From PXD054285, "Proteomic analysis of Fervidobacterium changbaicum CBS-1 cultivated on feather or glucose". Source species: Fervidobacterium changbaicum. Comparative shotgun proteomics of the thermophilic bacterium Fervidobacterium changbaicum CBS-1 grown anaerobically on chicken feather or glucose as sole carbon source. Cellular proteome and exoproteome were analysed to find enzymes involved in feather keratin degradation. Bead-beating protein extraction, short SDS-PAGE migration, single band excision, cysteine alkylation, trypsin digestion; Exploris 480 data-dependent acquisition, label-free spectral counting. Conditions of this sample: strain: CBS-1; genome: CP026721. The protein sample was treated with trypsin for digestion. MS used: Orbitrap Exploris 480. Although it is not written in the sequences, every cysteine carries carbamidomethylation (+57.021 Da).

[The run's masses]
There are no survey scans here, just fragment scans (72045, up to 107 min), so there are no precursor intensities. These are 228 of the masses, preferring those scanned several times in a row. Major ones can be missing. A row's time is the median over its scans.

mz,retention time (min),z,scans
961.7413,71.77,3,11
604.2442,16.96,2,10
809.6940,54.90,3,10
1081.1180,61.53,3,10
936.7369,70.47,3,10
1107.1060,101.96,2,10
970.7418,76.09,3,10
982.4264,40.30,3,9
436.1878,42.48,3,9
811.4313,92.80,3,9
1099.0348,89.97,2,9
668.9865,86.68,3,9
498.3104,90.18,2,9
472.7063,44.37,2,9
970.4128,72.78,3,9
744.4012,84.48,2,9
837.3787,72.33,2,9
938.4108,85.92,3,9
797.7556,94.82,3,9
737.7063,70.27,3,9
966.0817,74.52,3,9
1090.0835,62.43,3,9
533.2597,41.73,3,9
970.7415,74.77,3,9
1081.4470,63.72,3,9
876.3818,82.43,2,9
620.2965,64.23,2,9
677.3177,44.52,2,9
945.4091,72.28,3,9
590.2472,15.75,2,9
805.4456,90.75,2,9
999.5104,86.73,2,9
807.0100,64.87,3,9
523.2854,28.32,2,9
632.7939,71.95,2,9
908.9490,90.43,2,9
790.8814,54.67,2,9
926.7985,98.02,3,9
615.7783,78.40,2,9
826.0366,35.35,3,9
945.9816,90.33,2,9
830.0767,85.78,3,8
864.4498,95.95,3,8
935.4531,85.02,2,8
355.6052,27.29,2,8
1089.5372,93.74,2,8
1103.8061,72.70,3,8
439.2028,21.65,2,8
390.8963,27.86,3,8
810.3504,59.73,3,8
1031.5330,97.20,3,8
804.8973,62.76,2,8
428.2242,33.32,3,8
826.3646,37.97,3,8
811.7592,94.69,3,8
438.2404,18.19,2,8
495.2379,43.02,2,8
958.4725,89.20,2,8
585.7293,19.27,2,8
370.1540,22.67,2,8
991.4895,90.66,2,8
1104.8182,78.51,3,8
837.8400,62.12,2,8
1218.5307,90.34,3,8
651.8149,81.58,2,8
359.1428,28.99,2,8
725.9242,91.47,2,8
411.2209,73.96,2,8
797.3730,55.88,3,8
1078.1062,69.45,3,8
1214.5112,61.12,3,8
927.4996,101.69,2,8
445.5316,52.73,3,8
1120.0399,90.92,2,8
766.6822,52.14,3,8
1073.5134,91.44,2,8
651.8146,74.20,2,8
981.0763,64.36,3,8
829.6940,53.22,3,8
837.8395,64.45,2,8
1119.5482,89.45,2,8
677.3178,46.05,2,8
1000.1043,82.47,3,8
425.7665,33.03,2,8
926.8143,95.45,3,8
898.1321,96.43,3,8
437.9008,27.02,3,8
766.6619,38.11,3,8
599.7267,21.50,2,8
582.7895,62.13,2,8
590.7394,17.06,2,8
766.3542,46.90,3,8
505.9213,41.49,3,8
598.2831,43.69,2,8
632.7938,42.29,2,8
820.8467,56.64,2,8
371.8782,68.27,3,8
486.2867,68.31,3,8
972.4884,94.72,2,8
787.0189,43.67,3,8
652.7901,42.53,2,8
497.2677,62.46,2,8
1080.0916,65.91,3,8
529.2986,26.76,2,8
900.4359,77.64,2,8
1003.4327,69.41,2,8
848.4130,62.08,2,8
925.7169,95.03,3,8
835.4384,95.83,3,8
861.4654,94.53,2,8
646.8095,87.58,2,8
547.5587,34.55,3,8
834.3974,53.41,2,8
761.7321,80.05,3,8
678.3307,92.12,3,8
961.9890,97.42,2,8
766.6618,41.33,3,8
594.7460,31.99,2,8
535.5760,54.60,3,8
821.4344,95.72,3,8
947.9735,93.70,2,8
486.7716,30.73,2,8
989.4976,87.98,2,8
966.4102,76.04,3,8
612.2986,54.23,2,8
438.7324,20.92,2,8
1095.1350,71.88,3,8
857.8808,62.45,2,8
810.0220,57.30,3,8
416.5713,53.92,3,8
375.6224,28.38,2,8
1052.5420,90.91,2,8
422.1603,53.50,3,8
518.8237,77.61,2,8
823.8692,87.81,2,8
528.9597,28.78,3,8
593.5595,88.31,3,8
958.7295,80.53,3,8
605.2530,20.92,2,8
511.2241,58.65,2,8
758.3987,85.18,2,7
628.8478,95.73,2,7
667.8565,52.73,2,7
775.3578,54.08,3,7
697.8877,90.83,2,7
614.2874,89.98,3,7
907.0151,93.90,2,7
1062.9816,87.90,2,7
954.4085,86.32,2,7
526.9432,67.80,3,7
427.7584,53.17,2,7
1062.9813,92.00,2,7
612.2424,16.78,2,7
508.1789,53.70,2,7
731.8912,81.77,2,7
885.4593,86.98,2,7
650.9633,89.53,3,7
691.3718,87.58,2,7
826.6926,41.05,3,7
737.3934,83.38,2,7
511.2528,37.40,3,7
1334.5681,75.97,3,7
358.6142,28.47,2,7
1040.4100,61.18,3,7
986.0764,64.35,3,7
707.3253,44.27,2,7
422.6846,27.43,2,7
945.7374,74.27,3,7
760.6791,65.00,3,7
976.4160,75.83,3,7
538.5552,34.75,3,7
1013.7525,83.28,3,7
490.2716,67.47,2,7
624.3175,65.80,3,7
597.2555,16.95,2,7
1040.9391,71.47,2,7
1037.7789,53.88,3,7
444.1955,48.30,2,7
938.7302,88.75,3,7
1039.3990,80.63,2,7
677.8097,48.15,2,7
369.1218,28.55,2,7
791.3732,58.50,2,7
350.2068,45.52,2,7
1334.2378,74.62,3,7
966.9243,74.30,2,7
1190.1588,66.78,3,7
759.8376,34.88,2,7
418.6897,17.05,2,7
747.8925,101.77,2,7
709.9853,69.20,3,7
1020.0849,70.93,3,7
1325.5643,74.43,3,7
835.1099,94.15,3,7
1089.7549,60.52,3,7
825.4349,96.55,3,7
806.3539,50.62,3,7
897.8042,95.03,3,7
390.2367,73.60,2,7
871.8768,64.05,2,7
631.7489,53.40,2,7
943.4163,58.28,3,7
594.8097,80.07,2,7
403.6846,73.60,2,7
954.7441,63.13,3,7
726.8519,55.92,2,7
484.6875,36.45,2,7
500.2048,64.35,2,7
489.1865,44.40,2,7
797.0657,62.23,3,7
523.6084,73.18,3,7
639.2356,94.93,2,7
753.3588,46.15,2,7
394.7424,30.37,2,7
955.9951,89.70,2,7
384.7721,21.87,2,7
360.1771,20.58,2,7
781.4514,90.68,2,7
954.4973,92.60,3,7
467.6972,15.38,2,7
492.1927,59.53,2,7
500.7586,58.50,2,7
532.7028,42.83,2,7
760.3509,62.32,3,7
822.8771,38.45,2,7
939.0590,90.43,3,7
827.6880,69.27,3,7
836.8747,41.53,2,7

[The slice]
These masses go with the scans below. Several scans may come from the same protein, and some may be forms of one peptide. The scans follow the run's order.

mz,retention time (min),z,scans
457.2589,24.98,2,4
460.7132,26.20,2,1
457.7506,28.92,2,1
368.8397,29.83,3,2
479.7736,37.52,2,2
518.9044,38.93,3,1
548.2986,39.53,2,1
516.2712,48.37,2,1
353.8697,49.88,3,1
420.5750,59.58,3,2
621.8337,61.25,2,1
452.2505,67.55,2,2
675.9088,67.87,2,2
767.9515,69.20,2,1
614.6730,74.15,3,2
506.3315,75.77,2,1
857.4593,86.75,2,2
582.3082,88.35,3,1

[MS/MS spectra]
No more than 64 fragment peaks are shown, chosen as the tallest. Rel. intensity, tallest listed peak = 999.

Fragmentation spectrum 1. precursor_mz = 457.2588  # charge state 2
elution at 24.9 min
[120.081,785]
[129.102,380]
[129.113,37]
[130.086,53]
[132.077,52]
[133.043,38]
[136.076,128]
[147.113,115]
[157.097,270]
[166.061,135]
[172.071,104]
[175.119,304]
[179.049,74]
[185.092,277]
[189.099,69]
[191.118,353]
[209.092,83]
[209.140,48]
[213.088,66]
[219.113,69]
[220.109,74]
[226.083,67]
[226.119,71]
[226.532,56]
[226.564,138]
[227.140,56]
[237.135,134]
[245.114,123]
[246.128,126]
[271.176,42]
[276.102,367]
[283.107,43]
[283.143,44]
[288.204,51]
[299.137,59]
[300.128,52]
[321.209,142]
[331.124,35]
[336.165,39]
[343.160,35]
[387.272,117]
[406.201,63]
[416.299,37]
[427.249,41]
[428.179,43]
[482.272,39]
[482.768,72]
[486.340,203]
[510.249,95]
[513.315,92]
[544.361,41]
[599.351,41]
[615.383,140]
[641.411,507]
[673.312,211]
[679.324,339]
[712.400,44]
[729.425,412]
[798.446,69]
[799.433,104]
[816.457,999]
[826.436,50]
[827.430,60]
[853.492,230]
Plausible peptides:
* PSNEVVIR	near certain, 99%
Protein: Dipeptide ABC transporter ATP-binding protein (CBS1_06670, A0ABX5QSE5)
Matched peaks:
- 816.457: y7
- 729.425: y6
- 175.119: y1
- 185.092: b2
- 157.097: a2
- 486.340: y4
- 615.383: y5
- 387.272: y3
- 799.433: y7-NH3
- 798.446: y7-H2O
- 299.137: b3
- 288.204: y2
- 712.400: y6-NH3
- 428.179: b4
- 271.176: y2-NH3
- 129.113: immonium R
- 331.124: SNE internal
- 343.160: NEV internal
Another precursor seems to contribute: AFGNQPDPQLRK (3+), giving y1 147.113, b2 219.113, y3 416.299, y4 544.361, y5 641.411, y7 853.492

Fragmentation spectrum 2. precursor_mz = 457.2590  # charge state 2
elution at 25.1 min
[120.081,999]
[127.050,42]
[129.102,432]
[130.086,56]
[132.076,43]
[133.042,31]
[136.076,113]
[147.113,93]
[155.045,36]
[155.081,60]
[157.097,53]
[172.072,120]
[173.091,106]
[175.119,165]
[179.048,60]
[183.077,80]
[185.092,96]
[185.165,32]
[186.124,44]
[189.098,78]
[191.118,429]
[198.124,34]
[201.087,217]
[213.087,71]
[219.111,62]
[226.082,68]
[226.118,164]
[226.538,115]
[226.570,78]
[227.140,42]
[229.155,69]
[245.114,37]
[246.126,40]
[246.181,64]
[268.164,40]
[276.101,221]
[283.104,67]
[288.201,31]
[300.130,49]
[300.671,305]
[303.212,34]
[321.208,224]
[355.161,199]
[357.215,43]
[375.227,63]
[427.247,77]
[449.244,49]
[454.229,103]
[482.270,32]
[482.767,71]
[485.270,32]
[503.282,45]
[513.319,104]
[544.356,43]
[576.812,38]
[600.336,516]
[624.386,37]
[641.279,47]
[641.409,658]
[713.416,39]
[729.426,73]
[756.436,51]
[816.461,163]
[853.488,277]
Same precursor as scan 1 and at about the same time. The peaks in common include scan 1's b2, y1, y2, y6 and y7.
Plausible peptides:
* PSNEVVIR	very likely, 90%
Protein: Dipeptide ABC transporter ATP-binding protein (CBS1_06670, A0ABX5QSE5)
Matched peaks:
- 175.119: y1
- 816.461: y7
- 185.092: b2
- 729.426: y6
- 157.097: a2
- 288.201: y2
Another precursor seems to contribute: AFGNQPDPQLRK (3+), giving y1 147.113, b2 219.111, y2 303.212, y4 544.356, y5 641.409, y6 756.436, y7 853.488

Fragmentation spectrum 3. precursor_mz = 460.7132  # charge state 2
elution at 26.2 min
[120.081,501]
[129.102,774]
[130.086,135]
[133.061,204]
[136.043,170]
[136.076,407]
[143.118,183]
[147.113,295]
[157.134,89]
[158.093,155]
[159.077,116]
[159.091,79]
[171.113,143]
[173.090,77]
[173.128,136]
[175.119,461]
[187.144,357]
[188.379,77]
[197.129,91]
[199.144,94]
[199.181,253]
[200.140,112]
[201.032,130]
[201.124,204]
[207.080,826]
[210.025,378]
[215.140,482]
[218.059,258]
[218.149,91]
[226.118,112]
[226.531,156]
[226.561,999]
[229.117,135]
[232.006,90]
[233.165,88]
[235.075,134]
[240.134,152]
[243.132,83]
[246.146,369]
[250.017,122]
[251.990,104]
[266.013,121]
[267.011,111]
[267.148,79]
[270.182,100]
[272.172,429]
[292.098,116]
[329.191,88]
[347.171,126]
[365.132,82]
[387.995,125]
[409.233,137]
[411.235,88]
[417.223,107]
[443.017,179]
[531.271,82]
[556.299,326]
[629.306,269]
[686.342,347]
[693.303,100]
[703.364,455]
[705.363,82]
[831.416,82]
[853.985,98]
Plausible peptides:
* GCFFHPR	near certain, 98%
Protein: Dipeptide ABC transporter ATP-binding protein (CBS1_06670, A0ABX5QSE5)
Matched peaks:
- 120.081: immonium F
- 175.119: y1
- 703.364: y5
- 272.172: y2
- 686.342: y5-NH3
- 556.299: y4
- 218.059: b2
- 158.093: y1-NH3
- 409.233: y3
- 365.132: b3

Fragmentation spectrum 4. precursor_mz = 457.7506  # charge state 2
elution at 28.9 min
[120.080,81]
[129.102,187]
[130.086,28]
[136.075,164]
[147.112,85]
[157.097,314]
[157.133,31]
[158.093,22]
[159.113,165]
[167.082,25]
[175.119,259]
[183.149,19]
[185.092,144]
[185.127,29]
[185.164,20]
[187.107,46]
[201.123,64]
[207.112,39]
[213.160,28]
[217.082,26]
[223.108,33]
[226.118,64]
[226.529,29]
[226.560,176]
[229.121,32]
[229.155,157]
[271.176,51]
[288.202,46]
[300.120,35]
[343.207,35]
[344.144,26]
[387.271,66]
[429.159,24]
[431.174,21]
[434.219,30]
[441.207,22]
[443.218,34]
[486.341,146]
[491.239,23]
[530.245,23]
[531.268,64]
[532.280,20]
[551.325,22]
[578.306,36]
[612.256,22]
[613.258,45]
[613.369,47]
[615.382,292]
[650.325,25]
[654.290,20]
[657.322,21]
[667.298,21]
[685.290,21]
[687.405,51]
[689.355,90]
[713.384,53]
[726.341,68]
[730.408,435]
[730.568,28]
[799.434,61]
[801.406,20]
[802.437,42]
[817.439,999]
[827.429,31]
Against scan 2, this peptide measures about 0.98 Da heavier. Shared peaks include that scan's b2, y1 and y2. Shifted by that mass: that scan's y6 to 730.408, y7 to 817.439.
Plausible peptides:
* PSN[Deamidated]EVVIR	near certain, 99%
Protein: Dipeptide ABC transporter ATP-binding protein (CBS1_06670, A0ABX5QSE5)
Matched peaks:
- 817.439: y7
- 730.408: y6
- 157.097: a2
- 615.382: y5
- 175.119: y1
- 486.341: y4
- 185.092: b2
- 387.271: y3
- 799.434: y7-H2O
- 713.384: y6-NH3
- 271.176: y2-NH3
- 288.202: y2
- 300.120: b3
- 213.160: VI internal
- 344.144: N[Deamidated]EV internal
- 167.082: b2-H2O
- 429.159: b4
- 158.093: y1-NH3
- 431.174: SN[Deamidated]EV internal
- 185.164: VI-CO internal

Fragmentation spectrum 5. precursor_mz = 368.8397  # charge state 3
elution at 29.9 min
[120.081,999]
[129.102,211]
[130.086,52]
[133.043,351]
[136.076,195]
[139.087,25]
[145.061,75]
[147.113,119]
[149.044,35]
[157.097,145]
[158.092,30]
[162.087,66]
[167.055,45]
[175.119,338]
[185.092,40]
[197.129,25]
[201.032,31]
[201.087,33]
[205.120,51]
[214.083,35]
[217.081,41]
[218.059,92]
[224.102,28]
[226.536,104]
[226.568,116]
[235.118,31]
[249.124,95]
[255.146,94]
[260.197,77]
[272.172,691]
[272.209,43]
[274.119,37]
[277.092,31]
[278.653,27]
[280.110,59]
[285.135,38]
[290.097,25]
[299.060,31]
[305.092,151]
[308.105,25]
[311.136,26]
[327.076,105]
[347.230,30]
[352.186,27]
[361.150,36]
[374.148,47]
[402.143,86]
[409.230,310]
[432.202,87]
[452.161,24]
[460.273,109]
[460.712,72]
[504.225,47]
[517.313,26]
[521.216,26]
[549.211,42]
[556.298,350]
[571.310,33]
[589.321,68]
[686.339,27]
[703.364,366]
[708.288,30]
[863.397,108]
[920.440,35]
Against scan 3, this peptide measures about 184.09 Da heavier. The peaks in common include that scan's y1, y2, y3, y4 and y5. Moved by the same mass: scan 3's b2 to 402.143 (b4 here), b3 to 549.211 (b5 here).
Plausible peptides:
* PSGCFFHPR	near certain, 99%
Protein: Dipeptide ABC transporter ATP-binding protein (CBS1_06670, A0ABX5QSE5)
Matched peaks:
- 120.081: immonium F
- 272.172: y2
- 703.364: y5
- 133.043: immonium C(cam)
- 556.298: y4
- 175.119: y1
- 409.230: y3
- 305.092: SGC internal
- 157.097: a2
- 863.397: y6
- 255.146: y2-NH3
- 218.059: GC internal
- 432.202: y6++
- 402.143: b4
- 145.061: SG internal
- 460.712: y7++
- 280.110: CF-CO internal
- 205.120: y3++
- 374.148: a4
- 504.225: y8++
- 549.211: b5
- 185.092: b2
- 285.135: FH internal
- 235.118: HP internal
- 158.092: y1-NH3
- 224.102: b3-H2O
- 352.186: y5++
- 686.339: y5-NH3
- 278.653: y4++
- 521.216: a5
- 308.105: CF internal
- 452.161: SGCF internal

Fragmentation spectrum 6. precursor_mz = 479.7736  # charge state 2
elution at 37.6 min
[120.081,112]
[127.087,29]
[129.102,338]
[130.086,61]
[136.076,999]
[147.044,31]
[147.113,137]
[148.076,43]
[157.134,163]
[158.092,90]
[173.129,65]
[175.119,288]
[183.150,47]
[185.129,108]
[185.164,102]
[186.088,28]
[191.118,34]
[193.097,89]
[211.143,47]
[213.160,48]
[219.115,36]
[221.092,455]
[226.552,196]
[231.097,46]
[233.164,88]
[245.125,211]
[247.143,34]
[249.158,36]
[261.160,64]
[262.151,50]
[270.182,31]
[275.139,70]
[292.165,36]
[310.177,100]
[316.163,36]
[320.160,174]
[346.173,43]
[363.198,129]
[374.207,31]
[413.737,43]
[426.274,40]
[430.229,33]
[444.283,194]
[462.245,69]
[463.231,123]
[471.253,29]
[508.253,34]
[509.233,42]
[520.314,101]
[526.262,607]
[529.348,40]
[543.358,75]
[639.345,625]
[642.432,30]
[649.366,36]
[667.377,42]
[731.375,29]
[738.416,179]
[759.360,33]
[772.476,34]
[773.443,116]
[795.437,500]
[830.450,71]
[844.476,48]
Plausible peptides:
* KYFPIYK	near certain, 98%
Protein: Dipeptide ABC transporter ATP-binding protein (CBS1_06670, A0ABX5QSE5)
Matched peaks:
- 136.076: immonium Y
- 129.102: y1-H2O
- 147.113: y1
- 120.081: immonium F
- 520.314: y4
- 310.177: y2
- 830.450: y6
- 275.139: b2-NH3
- 130.086: y1-NH3
- 667.377: y5
- 292.165: b2
- 649.366: b5
- 374.207: PIY internal
- 471.253: precursor-NH3++
Another precursor seems to contribute: YGVIYTSR (2+), giving y1 175.119, b2 221.092, y2 262.151, b3 320.160, y3 363.198, y4 526.262, y5 639.345, y6 738.416, y7 795.437

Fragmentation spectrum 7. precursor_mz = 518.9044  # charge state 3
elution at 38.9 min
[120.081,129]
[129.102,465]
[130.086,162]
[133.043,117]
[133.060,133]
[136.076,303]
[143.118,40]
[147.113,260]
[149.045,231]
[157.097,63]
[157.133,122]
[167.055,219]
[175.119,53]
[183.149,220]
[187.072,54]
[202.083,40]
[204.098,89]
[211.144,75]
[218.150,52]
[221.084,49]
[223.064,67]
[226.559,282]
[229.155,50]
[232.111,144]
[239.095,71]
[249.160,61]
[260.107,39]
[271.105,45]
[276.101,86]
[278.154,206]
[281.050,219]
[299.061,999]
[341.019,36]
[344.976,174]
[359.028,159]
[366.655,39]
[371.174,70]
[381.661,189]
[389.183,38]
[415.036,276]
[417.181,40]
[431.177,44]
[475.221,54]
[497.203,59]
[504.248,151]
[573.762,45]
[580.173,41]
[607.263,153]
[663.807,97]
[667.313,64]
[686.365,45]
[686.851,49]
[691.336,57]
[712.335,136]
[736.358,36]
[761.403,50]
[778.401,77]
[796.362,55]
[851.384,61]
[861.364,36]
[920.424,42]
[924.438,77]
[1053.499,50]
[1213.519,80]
Plausible peptides:
* MPICEKEYPEMK	near certain, 99%
Protein: Dipeptide ABC transporter ATP-binding protein (CBS1_06670, A0ABX5QSE5)
Matched peaks:
- 129.102: y1-H2O
- 136.076: immonium Y
- 147.113: y1
- 278.154: y2
- 130.086: y1-NH3
- 607.263: y9++
- 504.248: y4
- 712.335: y11++
- 133.043: immonium C(cam)
- 663.807: y10++
- 204.098: y3++
- 1213.519: y9
- 924.438: y7
- 371.174: b6-H2O++
- 667.313: y5
- 796.362: y6
- 475.221: y11+++
- 1053.499: y8
- 389.183: y3-H2O

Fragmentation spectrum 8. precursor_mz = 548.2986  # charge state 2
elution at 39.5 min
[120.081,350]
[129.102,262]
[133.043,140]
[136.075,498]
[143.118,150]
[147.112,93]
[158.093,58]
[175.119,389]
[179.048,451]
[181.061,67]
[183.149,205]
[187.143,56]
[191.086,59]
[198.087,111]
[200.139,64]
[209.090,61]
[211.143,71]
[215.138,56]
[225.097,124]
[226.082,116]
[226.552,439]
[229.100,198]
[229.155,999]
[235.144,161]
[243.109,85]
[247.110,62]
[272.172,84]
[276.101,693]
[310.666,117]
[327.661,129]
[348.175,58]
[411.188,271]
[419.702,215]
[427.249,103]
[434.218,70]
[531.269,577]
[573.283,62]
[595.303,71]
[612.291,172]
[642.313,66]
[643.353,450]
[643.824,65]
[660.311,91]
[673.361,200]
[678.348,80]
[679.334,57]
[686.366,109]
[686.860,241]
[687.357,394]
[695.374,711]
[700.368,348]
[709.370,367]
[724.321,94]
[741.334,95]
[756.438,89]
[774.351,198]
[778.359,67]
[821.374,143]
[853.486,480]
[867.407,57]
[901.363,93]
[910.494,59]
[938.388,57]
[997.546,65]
Plausible peptides:
* QNPIGSLNPR	near certain, 99%
Protein: Dipeptide ABC transporter ATP-binding protein (CBS1_06670, A0ABX5QSE5)
Matched peaks:
- 853.486: y8
- 643.353: y6
- 175.119: y1
- 225.097: b2-H2O
- 226.082: b2-NH3
- 427.249: y8++
- 756.438: y7
- 243.109: b2
- 272.172: y2
- 158.093: y1-NH3

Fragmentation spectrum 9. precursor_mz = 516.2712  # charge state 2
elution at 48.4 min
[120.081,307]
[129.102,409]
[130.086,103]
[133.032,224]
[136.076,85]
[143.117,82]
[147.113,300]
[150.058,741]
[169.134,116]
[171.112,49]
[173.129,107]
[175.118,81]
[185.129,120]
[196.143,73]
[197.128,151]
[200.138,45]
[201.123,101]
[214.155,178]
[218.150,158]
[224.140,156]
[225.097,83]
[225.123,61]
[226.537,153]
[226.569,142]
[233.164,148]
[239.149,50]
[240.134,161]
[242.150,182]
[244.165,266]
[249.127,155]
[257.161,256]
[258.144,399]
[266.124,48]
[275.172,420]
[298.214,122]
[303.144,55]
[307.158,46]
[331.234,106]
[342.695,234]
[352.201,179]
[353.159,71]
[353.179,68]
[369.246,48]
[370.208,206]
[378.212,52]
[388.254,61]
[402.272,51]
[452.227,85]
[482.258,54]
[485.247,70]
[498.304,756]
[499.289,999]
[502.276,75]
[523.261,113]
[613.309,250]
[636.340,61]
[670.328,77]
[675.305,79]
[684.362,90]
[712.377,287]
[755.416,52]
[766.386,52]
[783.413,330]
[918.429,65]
Plausible peptides:
* FISHQVAVM	near certain, 99%
Protein: Dipeptide ABC transporter ATP-binding protein (CBS1_06670, A0ABX5QSE5)
Matched peaks:
- 150.058: y1
- 783.413: b7
- 120.081: immonium F
- 712.377: b6
- 613.309: b5
- 249.127: y2
- 233.164: a2
- 452.227: SHQV internal
- 353.159: SHQ internal
- 485.247: b4
- 755.416: a7
- 766.386: b7-NH3
- 307.158: b5++

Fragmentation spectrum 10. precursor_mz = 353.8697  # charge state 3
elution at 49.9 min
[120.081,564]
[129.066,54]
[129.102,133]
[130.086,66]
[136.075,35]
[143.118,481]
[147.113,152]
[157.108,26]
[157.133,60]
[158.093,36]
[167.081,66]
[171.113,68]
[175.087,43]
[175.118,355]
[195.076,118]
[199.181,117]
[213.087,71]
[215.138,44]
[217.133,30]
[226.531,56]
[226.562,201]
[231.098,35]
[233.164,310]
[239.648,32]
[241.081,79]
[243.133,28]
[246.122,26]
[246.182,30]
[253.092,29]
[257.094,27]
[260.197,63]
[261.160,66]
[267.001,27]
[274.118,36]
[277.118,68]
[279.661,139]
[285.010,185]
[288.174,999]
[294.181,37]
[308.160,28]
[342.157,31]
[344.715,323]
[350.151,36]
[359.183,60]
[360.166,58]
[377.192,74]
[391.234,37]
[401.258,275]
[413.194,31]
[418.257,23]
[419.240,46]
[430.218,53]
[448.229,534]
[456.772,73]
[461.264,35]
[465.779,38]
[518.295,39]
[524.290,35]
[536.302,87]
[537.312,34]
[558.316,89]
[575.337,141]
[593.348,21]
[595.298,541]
Plausible peptides:
* EELLPFRR	near certain, 99%
Protein: Dipeptide ABC transporter ATP-binding protein (CBS1_06670, A0ABX5QSE5)
Matched peaks:
- 288.174: y4++
- 120.081: immonium F
- 175.118: y1
- 344.715: y5++
- 401.258: y6++
- 575.337: y4
- 279.661: y4-NH3++
- 558.316: y4-NH3
- 241.081: b2-H2O
- 456.772: y7-H2O++
- 215.138: EL-CO internal
- 465.779: y7++
- 158.093: y1-NH3
- 231.098: a2
- 461.264: y3-NH3
- 239.648: y3++
- 243.133: EL internal
- 157.108: y1-H2O

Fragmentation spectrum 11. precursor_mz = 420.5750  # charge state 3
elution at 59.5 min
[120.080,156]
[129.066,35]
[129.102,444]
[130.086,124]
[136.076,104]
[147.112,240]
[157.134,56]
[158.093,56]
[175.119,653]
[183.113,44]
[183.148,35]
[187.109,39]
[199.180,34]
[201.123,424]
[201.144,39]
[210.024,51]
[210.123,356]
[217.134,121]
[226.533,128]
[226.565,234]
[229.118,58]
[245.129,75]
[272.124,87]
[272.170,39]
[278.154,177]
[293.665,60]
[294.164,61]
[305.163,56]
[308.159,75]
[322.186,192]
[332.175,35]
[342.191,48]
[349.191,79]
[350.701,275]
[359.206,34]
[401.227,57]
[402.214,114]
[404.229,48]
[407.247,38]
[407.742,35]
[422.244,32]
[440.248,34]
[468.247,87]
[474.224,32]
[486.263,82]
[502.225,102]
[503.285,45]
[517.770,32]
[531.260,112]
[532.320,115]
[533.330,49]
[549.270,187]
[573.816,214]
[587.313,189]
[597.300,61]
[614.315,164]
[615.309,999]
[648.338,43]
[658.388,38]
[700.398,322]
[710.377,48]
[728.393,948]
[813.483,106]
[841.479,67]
Plausible peptides:
* LSREELLPFR	near certain, 99%
Protein: Dipeptide ABC transporter ATP-binding protein (CBS1_06670, A0ABX5QSE5)
Matched peaks:
- 615.309: b5
- 728.393: b6
- 175.119: y1
- 201.123: b2
- 210.123: y3++
- 700.398: a6
- 573.816: y9++
- 322.186: y2
- 587.313: a5
- 120.080: immonium F
- 217.134: PF-CO internal
- 532.320: y4
- 402.214: y3-NH3
- 813.483: a7
- 502.225: SREE internal
- 486.263: b4
- 308.159: b5++
- 245.129: PF internal
- 841.479: b7
- 597.300: b5-H2O
- 401.227: y3-H2O
- 305.163: y2-NH3
- 158.093: y1-NH3
- 710.377: b6-H2O
- 183.113: b2-H2O

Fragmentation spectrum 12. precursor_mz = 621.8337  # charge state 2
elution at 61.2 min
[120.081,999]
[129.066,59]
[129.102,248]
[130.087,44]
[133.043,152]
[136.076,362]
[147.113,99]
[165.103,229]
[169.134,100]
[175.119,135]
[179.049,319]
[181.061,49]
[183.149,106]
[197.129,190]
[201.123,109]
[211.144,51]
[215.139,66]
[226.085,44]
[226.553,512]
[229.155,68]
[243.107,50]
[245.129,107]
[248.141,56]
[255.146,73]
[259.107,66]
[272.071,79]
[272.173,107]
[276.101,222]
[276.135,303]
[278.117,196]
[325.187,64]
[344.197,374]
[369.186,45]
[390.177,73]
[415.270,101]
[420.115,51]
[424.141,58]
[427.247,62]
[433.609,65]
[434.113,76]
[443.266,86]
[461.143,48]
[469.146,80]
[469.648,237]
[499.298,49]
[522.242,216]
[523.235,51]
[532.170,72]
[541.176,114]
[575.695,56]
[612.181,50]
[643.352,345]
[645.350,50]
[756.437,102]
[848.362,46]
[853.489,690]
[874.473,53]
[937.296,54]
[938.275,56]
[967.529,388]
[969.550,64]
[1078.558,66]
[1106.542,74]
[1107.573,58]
Against scan 8, the neutral mass is about 147.07 Da heavier. Shared peaks include that scan's y1, y2, y6, y7, y8 and y8++. Shifted by that mass: scan 8's b2 to 390.177 (b3 here).
Plausible peptides:
* FQNPIGSLNPR	near certain, 99%
Protein: Dipeptide ABC transporter ATP-binding protein (CBS1_06670, A0ABX5QSE5)
Matched peaks:
- 120.081: immonium F
- 853.489: y8
- 967.529: y9
- 643.352: y6
- 276.135: b2
- 175.119: y1
- 272.173: y2
- 756.437: y7
- 390.177: b3
- 255.146: y2-NH3
- 259.107: b2-NH3
- 1078.558: y10-NH3
- 325.187: NPI internal
- 427.247: y8++
- 248.141: a2
- 499.298: y4
- 369.186: y3-NH3

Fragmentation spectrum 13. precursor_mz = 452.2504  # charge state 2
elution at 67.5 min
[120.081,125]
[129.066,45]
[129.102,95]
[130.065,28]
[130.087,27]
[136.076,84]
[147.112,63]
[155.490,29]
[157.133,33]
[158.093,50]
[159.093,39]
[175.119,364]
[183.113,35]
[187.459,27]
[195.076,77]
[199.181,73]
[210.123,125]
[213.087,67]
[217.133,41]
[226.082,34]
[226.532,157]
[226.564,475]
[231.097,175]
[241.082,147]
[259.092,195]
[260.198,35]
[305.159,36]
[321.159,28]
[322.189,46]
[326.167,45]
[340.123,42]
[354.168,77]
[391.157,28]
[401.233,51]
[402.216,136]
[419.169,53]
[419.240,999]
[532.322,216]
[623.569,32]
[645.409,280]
Against scan 11, the neutral mass is about 356.22 Da lighter. Recurring here: scan 11's y1, y2 and y4. Moved by the same mass: scan 11's b5 to 259.092 (b2 here).
Plausible peptides:
* EELLPFR	near certain, 99%
Protein: Dipeptide ABC transporter ATP-binding protein (CBS1_06670, A0ABX5QSE5)
Matched peaks:
- 419.240: y3
- 175.119: y1
- 645.409: y5
- 532.322: y4
- 259.092: b2
- 231.097: a2
- 241.082: b2-H2O
- 402.216: y3-NH3
- 120.081: immonium F
- 354.168: b3-H2O
- 158.093: y1-NH3
- 322.189: y2
- 305.159: y2-NH3

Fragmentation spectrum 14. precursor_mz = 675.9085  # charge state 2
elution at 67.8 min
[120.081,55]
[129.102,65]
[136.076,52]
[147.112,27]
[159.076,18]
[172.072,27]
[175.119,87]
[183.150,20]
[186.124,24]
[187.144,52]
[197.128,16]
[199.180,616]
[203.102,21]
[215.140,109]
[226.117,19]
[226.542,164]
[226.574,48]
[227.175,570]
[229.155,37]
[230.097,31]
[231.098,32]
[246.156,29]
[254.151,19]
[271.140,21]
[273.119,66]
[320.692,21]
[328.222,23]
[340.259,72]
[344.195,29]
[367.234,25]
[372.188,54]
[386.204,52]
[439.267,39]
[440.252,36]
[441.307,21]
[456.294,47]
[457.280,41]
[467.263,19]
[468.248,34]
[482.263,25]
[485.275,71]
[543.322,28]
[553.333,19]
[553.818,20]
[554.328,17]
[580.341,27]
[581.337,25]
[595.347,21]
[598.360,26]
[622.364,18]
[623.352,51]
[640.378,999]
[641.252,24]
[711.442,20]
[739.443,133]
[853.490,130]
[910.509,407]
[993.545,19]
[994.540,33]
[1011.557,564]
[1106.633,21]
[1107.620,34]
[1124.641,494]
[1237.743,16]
Plausible peptides:
* IILTGNVPSPIAR	near certain, 99%
Protein: Dipeptide ABC transporter ATP-binding protein (CBS1_06670, A0ABX5QSE5)
Matched peaks:
- 640.378: y6
- 199.180: a2
- 227.175: b2
- 1011.557: y10
- 1124.641: y11
- 910.509: y9
- 739.443: y7
- 853.490: y8
- 215.140: LT internal
- 175.119: y1
- 340.259: b3
- 273.119: TGN internal
- 372.188: TGNV internal
- 386.204: LTGN internal
- 187.144: LT-CO internal
- 623.352: y6-NH3
- 456.294: y4
- 439.267: y4-NH3
- 1107.620: y11-NH3
- 994.540: y10-NH3
- 246.156: y2
- 543.322: y5
- 172.072: GN internal
- 328.222: ILT internal
- 320.692: y6++
- 1106.633: y11-H2O
- 441.307: b4
- 595.347: b6-NH3
- 271.140: GNV internal
- 711.442: b7
- 553.818: y11-H2O++
- 993.545: y10-H2O
- 159.076: TG internal
- 622.364: y6-H2O
- 197.128: VP internal

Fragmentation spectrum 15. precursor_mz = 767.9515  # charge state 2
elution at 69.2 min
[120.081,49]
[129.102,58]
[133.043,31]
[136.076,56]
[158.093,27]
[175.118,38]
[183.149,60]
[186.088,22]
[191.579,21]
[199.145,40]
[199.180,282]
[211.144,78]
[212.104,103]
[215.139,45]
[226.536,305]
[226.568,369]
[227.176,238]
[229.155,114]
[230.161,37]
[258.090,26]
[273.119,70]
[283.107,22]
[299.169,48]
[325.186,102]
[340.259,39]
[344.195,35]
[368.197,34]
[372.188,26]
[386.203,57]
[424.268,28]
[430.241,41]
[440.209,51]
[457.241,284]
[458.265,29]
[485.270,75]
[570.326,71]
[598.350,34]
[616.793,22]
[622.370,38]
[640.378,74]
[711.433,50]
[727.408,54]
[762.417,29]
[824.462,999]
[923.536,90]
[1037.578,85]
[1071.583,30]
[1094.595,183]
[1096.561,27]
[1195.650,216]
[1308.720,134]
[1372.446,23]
Relative to scan 14, this peptide measures about 184.09 Da heavier. Recurring here: scan 14's b2, b3 and b7. Shifted by that mass: scan 14's y2 to 430.241 (y4 here), y4 to 640.378 (y6 here), y5 to 727.408 (y7 here), y6 to 824.462 (y8 here), y7 to 923.536 (y9 here).
Plausible peptides:
* IILTGNVPSPIARPS	near certain, 99%
Protein: Dipeptide ABC transporter ATP-binding protein (CBS1_06670, A0ABX5QSE5)
Matched peaks:
- 824.462: y8
- 199.180: a2
- 227.176: b2
- 1195.650: y12
- 1094.595: y11
- 1308.720: y13
- 923.536: y9
- 1037.578: y10
- 211.144: PI internal
- 640.378: y6
- 273.119: TGN internal
- 183.149: PI-CO internal
- 386.203: LTGN internal
- 727.408: y7
- 711.433: b7
- 215.139: LT internal
- 430.241: y4
- 340.259: b3
- 622.370: y6-H2O
- 372.188: TGNV internal

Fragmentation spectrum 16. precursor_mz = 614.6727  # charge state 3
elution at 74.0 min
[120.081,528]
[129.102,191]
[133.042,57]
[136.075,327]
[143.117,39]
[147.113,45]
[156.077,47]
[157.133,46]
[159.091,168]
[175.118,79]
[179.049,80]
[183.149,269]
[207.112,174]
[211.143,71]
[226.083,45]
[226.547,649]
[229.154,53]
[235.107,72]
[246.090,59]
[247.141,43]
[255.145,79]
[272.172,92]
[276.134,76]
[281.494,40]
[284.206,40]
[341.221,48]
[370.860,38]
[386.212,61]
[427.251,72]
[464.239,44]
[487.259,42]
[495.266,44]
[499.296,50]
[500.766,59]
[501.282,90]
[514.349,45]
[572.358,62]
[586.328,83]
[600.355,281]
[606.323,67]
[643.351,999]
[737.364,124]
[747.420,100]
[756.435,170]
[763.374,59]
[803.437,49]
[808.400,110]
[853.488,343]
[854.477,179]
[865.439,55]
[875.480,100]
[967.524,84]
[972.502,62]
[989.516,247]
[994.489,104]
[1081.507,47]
Against scan 12, this peptide measures about 599.34 Da heavier. The peaks in common include that scan's y1, y2, y4, y6, y7, y8, y8++ and y9. Shifted by that mass: that scan's b2 to 875.480 (b7 here), b3 to 989.516 (b8 here).
Plausible peptides:
* KMQIVFQNPIGSLNPR	near certain, 99%
Protein: Dipeptide ABC transporter ATP-binding protein (CBS1_06670, A0ABX5QSE5)
Matched peaks:
- 643.351: y6
- 120.081: immonium F
- 853.488: y8
- 600.355: b5
- 183.149: PI-CO internal
- 989.516: b8
- 756.435: y7
- 875.480: b7
- 747.420: b6
- 272.172: y2
- 501.282: b4
- 967.524: y9
- 586.328: y5
- 175.118: y1
- 255.145: y2-NH3
- 276.134: FQ internal
- 427.251: y8++
- 211.143: PI internal
- 572.358: a5
- 972.502: b8-NH3
- 386.212: y3
- 499.296: y4
- 495.266: b8++

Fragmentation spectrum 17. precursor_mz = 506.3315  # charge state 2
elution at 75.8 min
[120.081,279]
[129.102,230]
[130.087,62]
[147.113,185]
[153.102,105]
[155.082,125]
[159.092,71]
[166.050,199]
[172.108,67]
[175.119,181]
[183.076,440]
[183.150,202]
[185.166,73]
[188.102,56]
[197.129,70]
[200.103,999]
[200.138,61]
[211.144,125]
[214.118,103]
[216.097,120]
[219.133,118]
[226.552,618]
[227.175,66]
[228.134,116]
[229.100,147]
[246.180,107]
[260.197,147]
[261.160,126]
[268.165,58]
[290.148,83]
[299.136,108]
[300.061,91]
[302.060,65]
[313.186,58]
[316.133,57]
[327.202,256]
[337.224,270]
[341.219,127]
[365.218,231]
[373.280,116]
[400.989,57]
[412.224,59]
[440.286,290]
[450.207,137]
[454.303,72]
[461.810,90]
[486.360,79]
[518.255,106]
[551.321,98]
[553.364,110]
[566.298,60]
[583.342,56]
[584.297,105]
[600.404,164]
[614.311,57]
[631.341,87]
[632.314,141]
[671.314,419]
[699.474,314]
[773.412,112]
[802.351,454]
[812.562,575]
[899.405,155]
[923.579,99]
Plausible peptides:
* AQIVNLLLK	near certain, 99%
Protein: Dipeptide ABC transporter ATP-binding protein (CBS1_06670, A0ABX5QSE5)
Matched peaks:
- 200.103: b2
- 812.562: y7
- 183.076: b2-NH3
- 699.474: y6
- 440.286: IVNL internal
- 327.202: IVN internal
- 129.102: y1-H2O
- 147.113: y1
- 600.404: y5
- 260.197: y2
- 341.219: QIV internal
- 373.280: y3
- 486.360: y4
- 454.303: NLLL internal
- 172.108: a2
- 130.087: y1-NH3
- 313.186: b3

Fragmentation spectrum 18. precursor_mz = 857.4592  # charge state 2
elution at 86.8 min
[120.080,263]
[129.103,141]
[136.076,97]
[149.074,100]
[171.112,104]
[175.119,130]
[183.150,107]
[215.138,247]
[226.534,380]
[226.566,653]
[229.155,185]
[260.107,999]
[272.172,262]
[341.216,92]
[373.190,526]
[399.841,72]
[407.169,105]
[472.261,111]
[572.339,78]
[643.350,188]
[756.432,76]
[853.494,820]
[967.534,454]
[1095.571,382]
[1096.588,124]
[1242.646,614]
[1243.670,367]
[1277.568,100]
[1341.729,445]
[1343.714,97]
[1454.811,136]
Relative to scan 16, the neutral mass is about 128.09 Da lighter. Shared peaks include that scan's y1, y2, y6, y7, y8 and y9. Moved by the same mass: scan 16's b4 to 373.190 (b3 here), b5 to 472.261 (b4 here).
Plausible peptides:
* MQIVFQNPIGSLNPR	near certain, 99%
Protein: Dipeptide ABC transporter ATP-binding protein (CBS1_06670, A0ABX5QSE5)
Matched peaks:
- 260.107: b2
- 853.494: y8
- 1242.646: y11
- 373.190: b3
- 967.534: y9
- 1341.729: y12
- 1095.571: y10
- 120.080: immonium F
- 272.172: y2
- 643.350: y6
- 1454.811: y13
- 175.119: y1
- 472.261: b4
- 171.112: IG internal
- 341.216: QIV internal
- 756.432: y7

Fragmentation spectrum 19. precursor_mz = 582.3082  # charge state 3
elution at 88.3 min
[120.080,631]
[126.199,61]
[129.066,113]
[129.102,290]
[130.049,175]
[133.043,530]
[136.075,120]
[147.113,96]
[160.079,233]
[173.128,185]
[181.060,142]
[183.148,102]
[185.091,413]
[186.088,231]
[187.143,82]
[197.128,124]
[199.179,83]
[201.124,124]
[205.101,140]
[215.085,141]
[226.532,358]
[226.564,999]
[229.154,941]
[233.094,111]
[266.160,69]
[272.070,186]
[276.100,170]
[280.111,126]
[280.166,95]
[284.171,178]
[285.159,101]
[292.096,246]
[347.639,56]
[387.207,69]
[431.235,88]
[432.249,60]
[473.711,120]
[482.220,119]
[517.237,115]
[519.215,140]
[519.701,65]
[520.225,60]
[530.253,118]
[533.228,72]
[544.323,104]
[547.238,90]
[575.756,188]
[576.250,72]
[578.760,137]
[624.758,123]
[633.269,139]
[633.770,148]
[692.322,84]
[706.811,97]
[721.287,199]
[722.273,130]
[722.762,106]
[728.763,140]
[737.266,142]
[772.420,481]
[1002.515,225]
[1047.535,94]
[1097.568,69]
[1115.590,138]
Plausible peptides:
* MTVGQILTEPMLFHK	near certain, 99%
Protein: Dipeptide ABC transporter ATP-binding protein (CBS1_06670, A0ABX5QSE5)
Matched peaks:
- 120.080: immonium F
- 772.420: y6
- 129.102: y1-H2O
- 1002.515: y8
- 284.171: y2
- 215.085: b2-H2O
- 205.101: a2
- 1115.590: y9
- 517.237: b5
- 233.094: b2
- 544.323: y4
- 147.113: y1
- 431.235: y3
- 1097.568: y9-H2O
- 266.160: y2-H2O

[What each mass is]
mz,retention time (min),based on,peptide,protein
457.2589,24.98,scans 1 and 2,PSNEVVIR,Dipeptide ABC transporter ATP-binding protein (A0ABX5QSE5)
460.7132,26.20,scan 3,GCFFHPR,Dipeptide ABC transporter ATP-binding protein (A0ABX5QSE5)
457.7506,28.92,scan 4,PSN[Deamidated]EVVIR,Dipeptide ABC transporter ATP-binding protein (A0ABX5QSE5)
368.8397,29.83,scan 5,PSGCFFHPR,Dipeptide ABC transporter ATP-binding protein (A0ABX5QSE5)
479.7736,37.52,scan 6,KYFPIYK,Dipeptide ABC transporter ATP-binding protein (A0ABX5QSE5)
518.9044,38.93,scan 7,MPICEKEYPEMK,Dipeptide ABC transporter ATP-binding protein (A0ABX5QSE5)
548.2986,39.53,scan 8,QNPIGSLNPR,Dipeptide ABC transporter ATP-binding protein (A0ABX5QSE5)
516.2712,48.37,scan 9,FISHQVAVM,Dipeptide ABC transporter ATP-binding protein (A0ABX5QSE5)
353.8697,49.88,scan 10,EELLPFRR,Dipeptide ABC transporter ATP-binding protein (A0ABX5QSE5)
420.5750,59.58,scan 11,LSREELLPFR,Dipeptide ABC transporter ATP-binding protein (A0ABX5QSE5)
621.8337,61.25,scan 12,FQNPIGSLNPR,Dipeptide ABC transporter ATP-binding protein (A0ABX5QSE5)
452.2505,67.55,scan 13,EELLPFR,Dipeptide ABC transporter ATP-binding protein (A0ABX5QSE5)
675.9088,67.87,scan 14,IILTGNVPSPIAR,Dipeptide ABC transporter ATP-binding protein (A0ABX5QSE5)
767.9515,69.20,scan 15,IILTGNVPSPIARPS,Dipeptide ABC transporter ATP-binding protein (A0ABX5QSE5)
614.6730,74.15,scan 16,KMQIVFQNPIGSLNPR,Dipeptide ABC transporter ATP-binding protein (A0ABX5QSE5)
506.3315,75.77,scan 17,AQIVNLLLK,Dipeptide ABC transporter ATP-binding protein (A0ABX5QSE5)
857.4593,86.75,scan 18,MQIVFQNPIGSLNPR,Dipeptide ABC transporter ATP-binding protein (A0ABX5QSE5)
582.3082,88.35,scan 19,MTVGQILTEPMLFHK,Dipeptide ABC transporter ATP-binding protein (A0ABX5QSE5)

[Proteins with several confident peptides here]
- Scans 1, 2, 3, 4, 5, 6, 7, 8, 9, 10, 11, 12, 13, 14, 15, 16, 17, 18 and 19: 17 peptides of Dipeptide ABC transporter ATP-binding protein (CBS1_06670, A0ABX5QSE5). These scans cover residues 2-9, 15-21, 86-127, 196-204, 225-233, 277-298 and 303-314 of its 332 residues.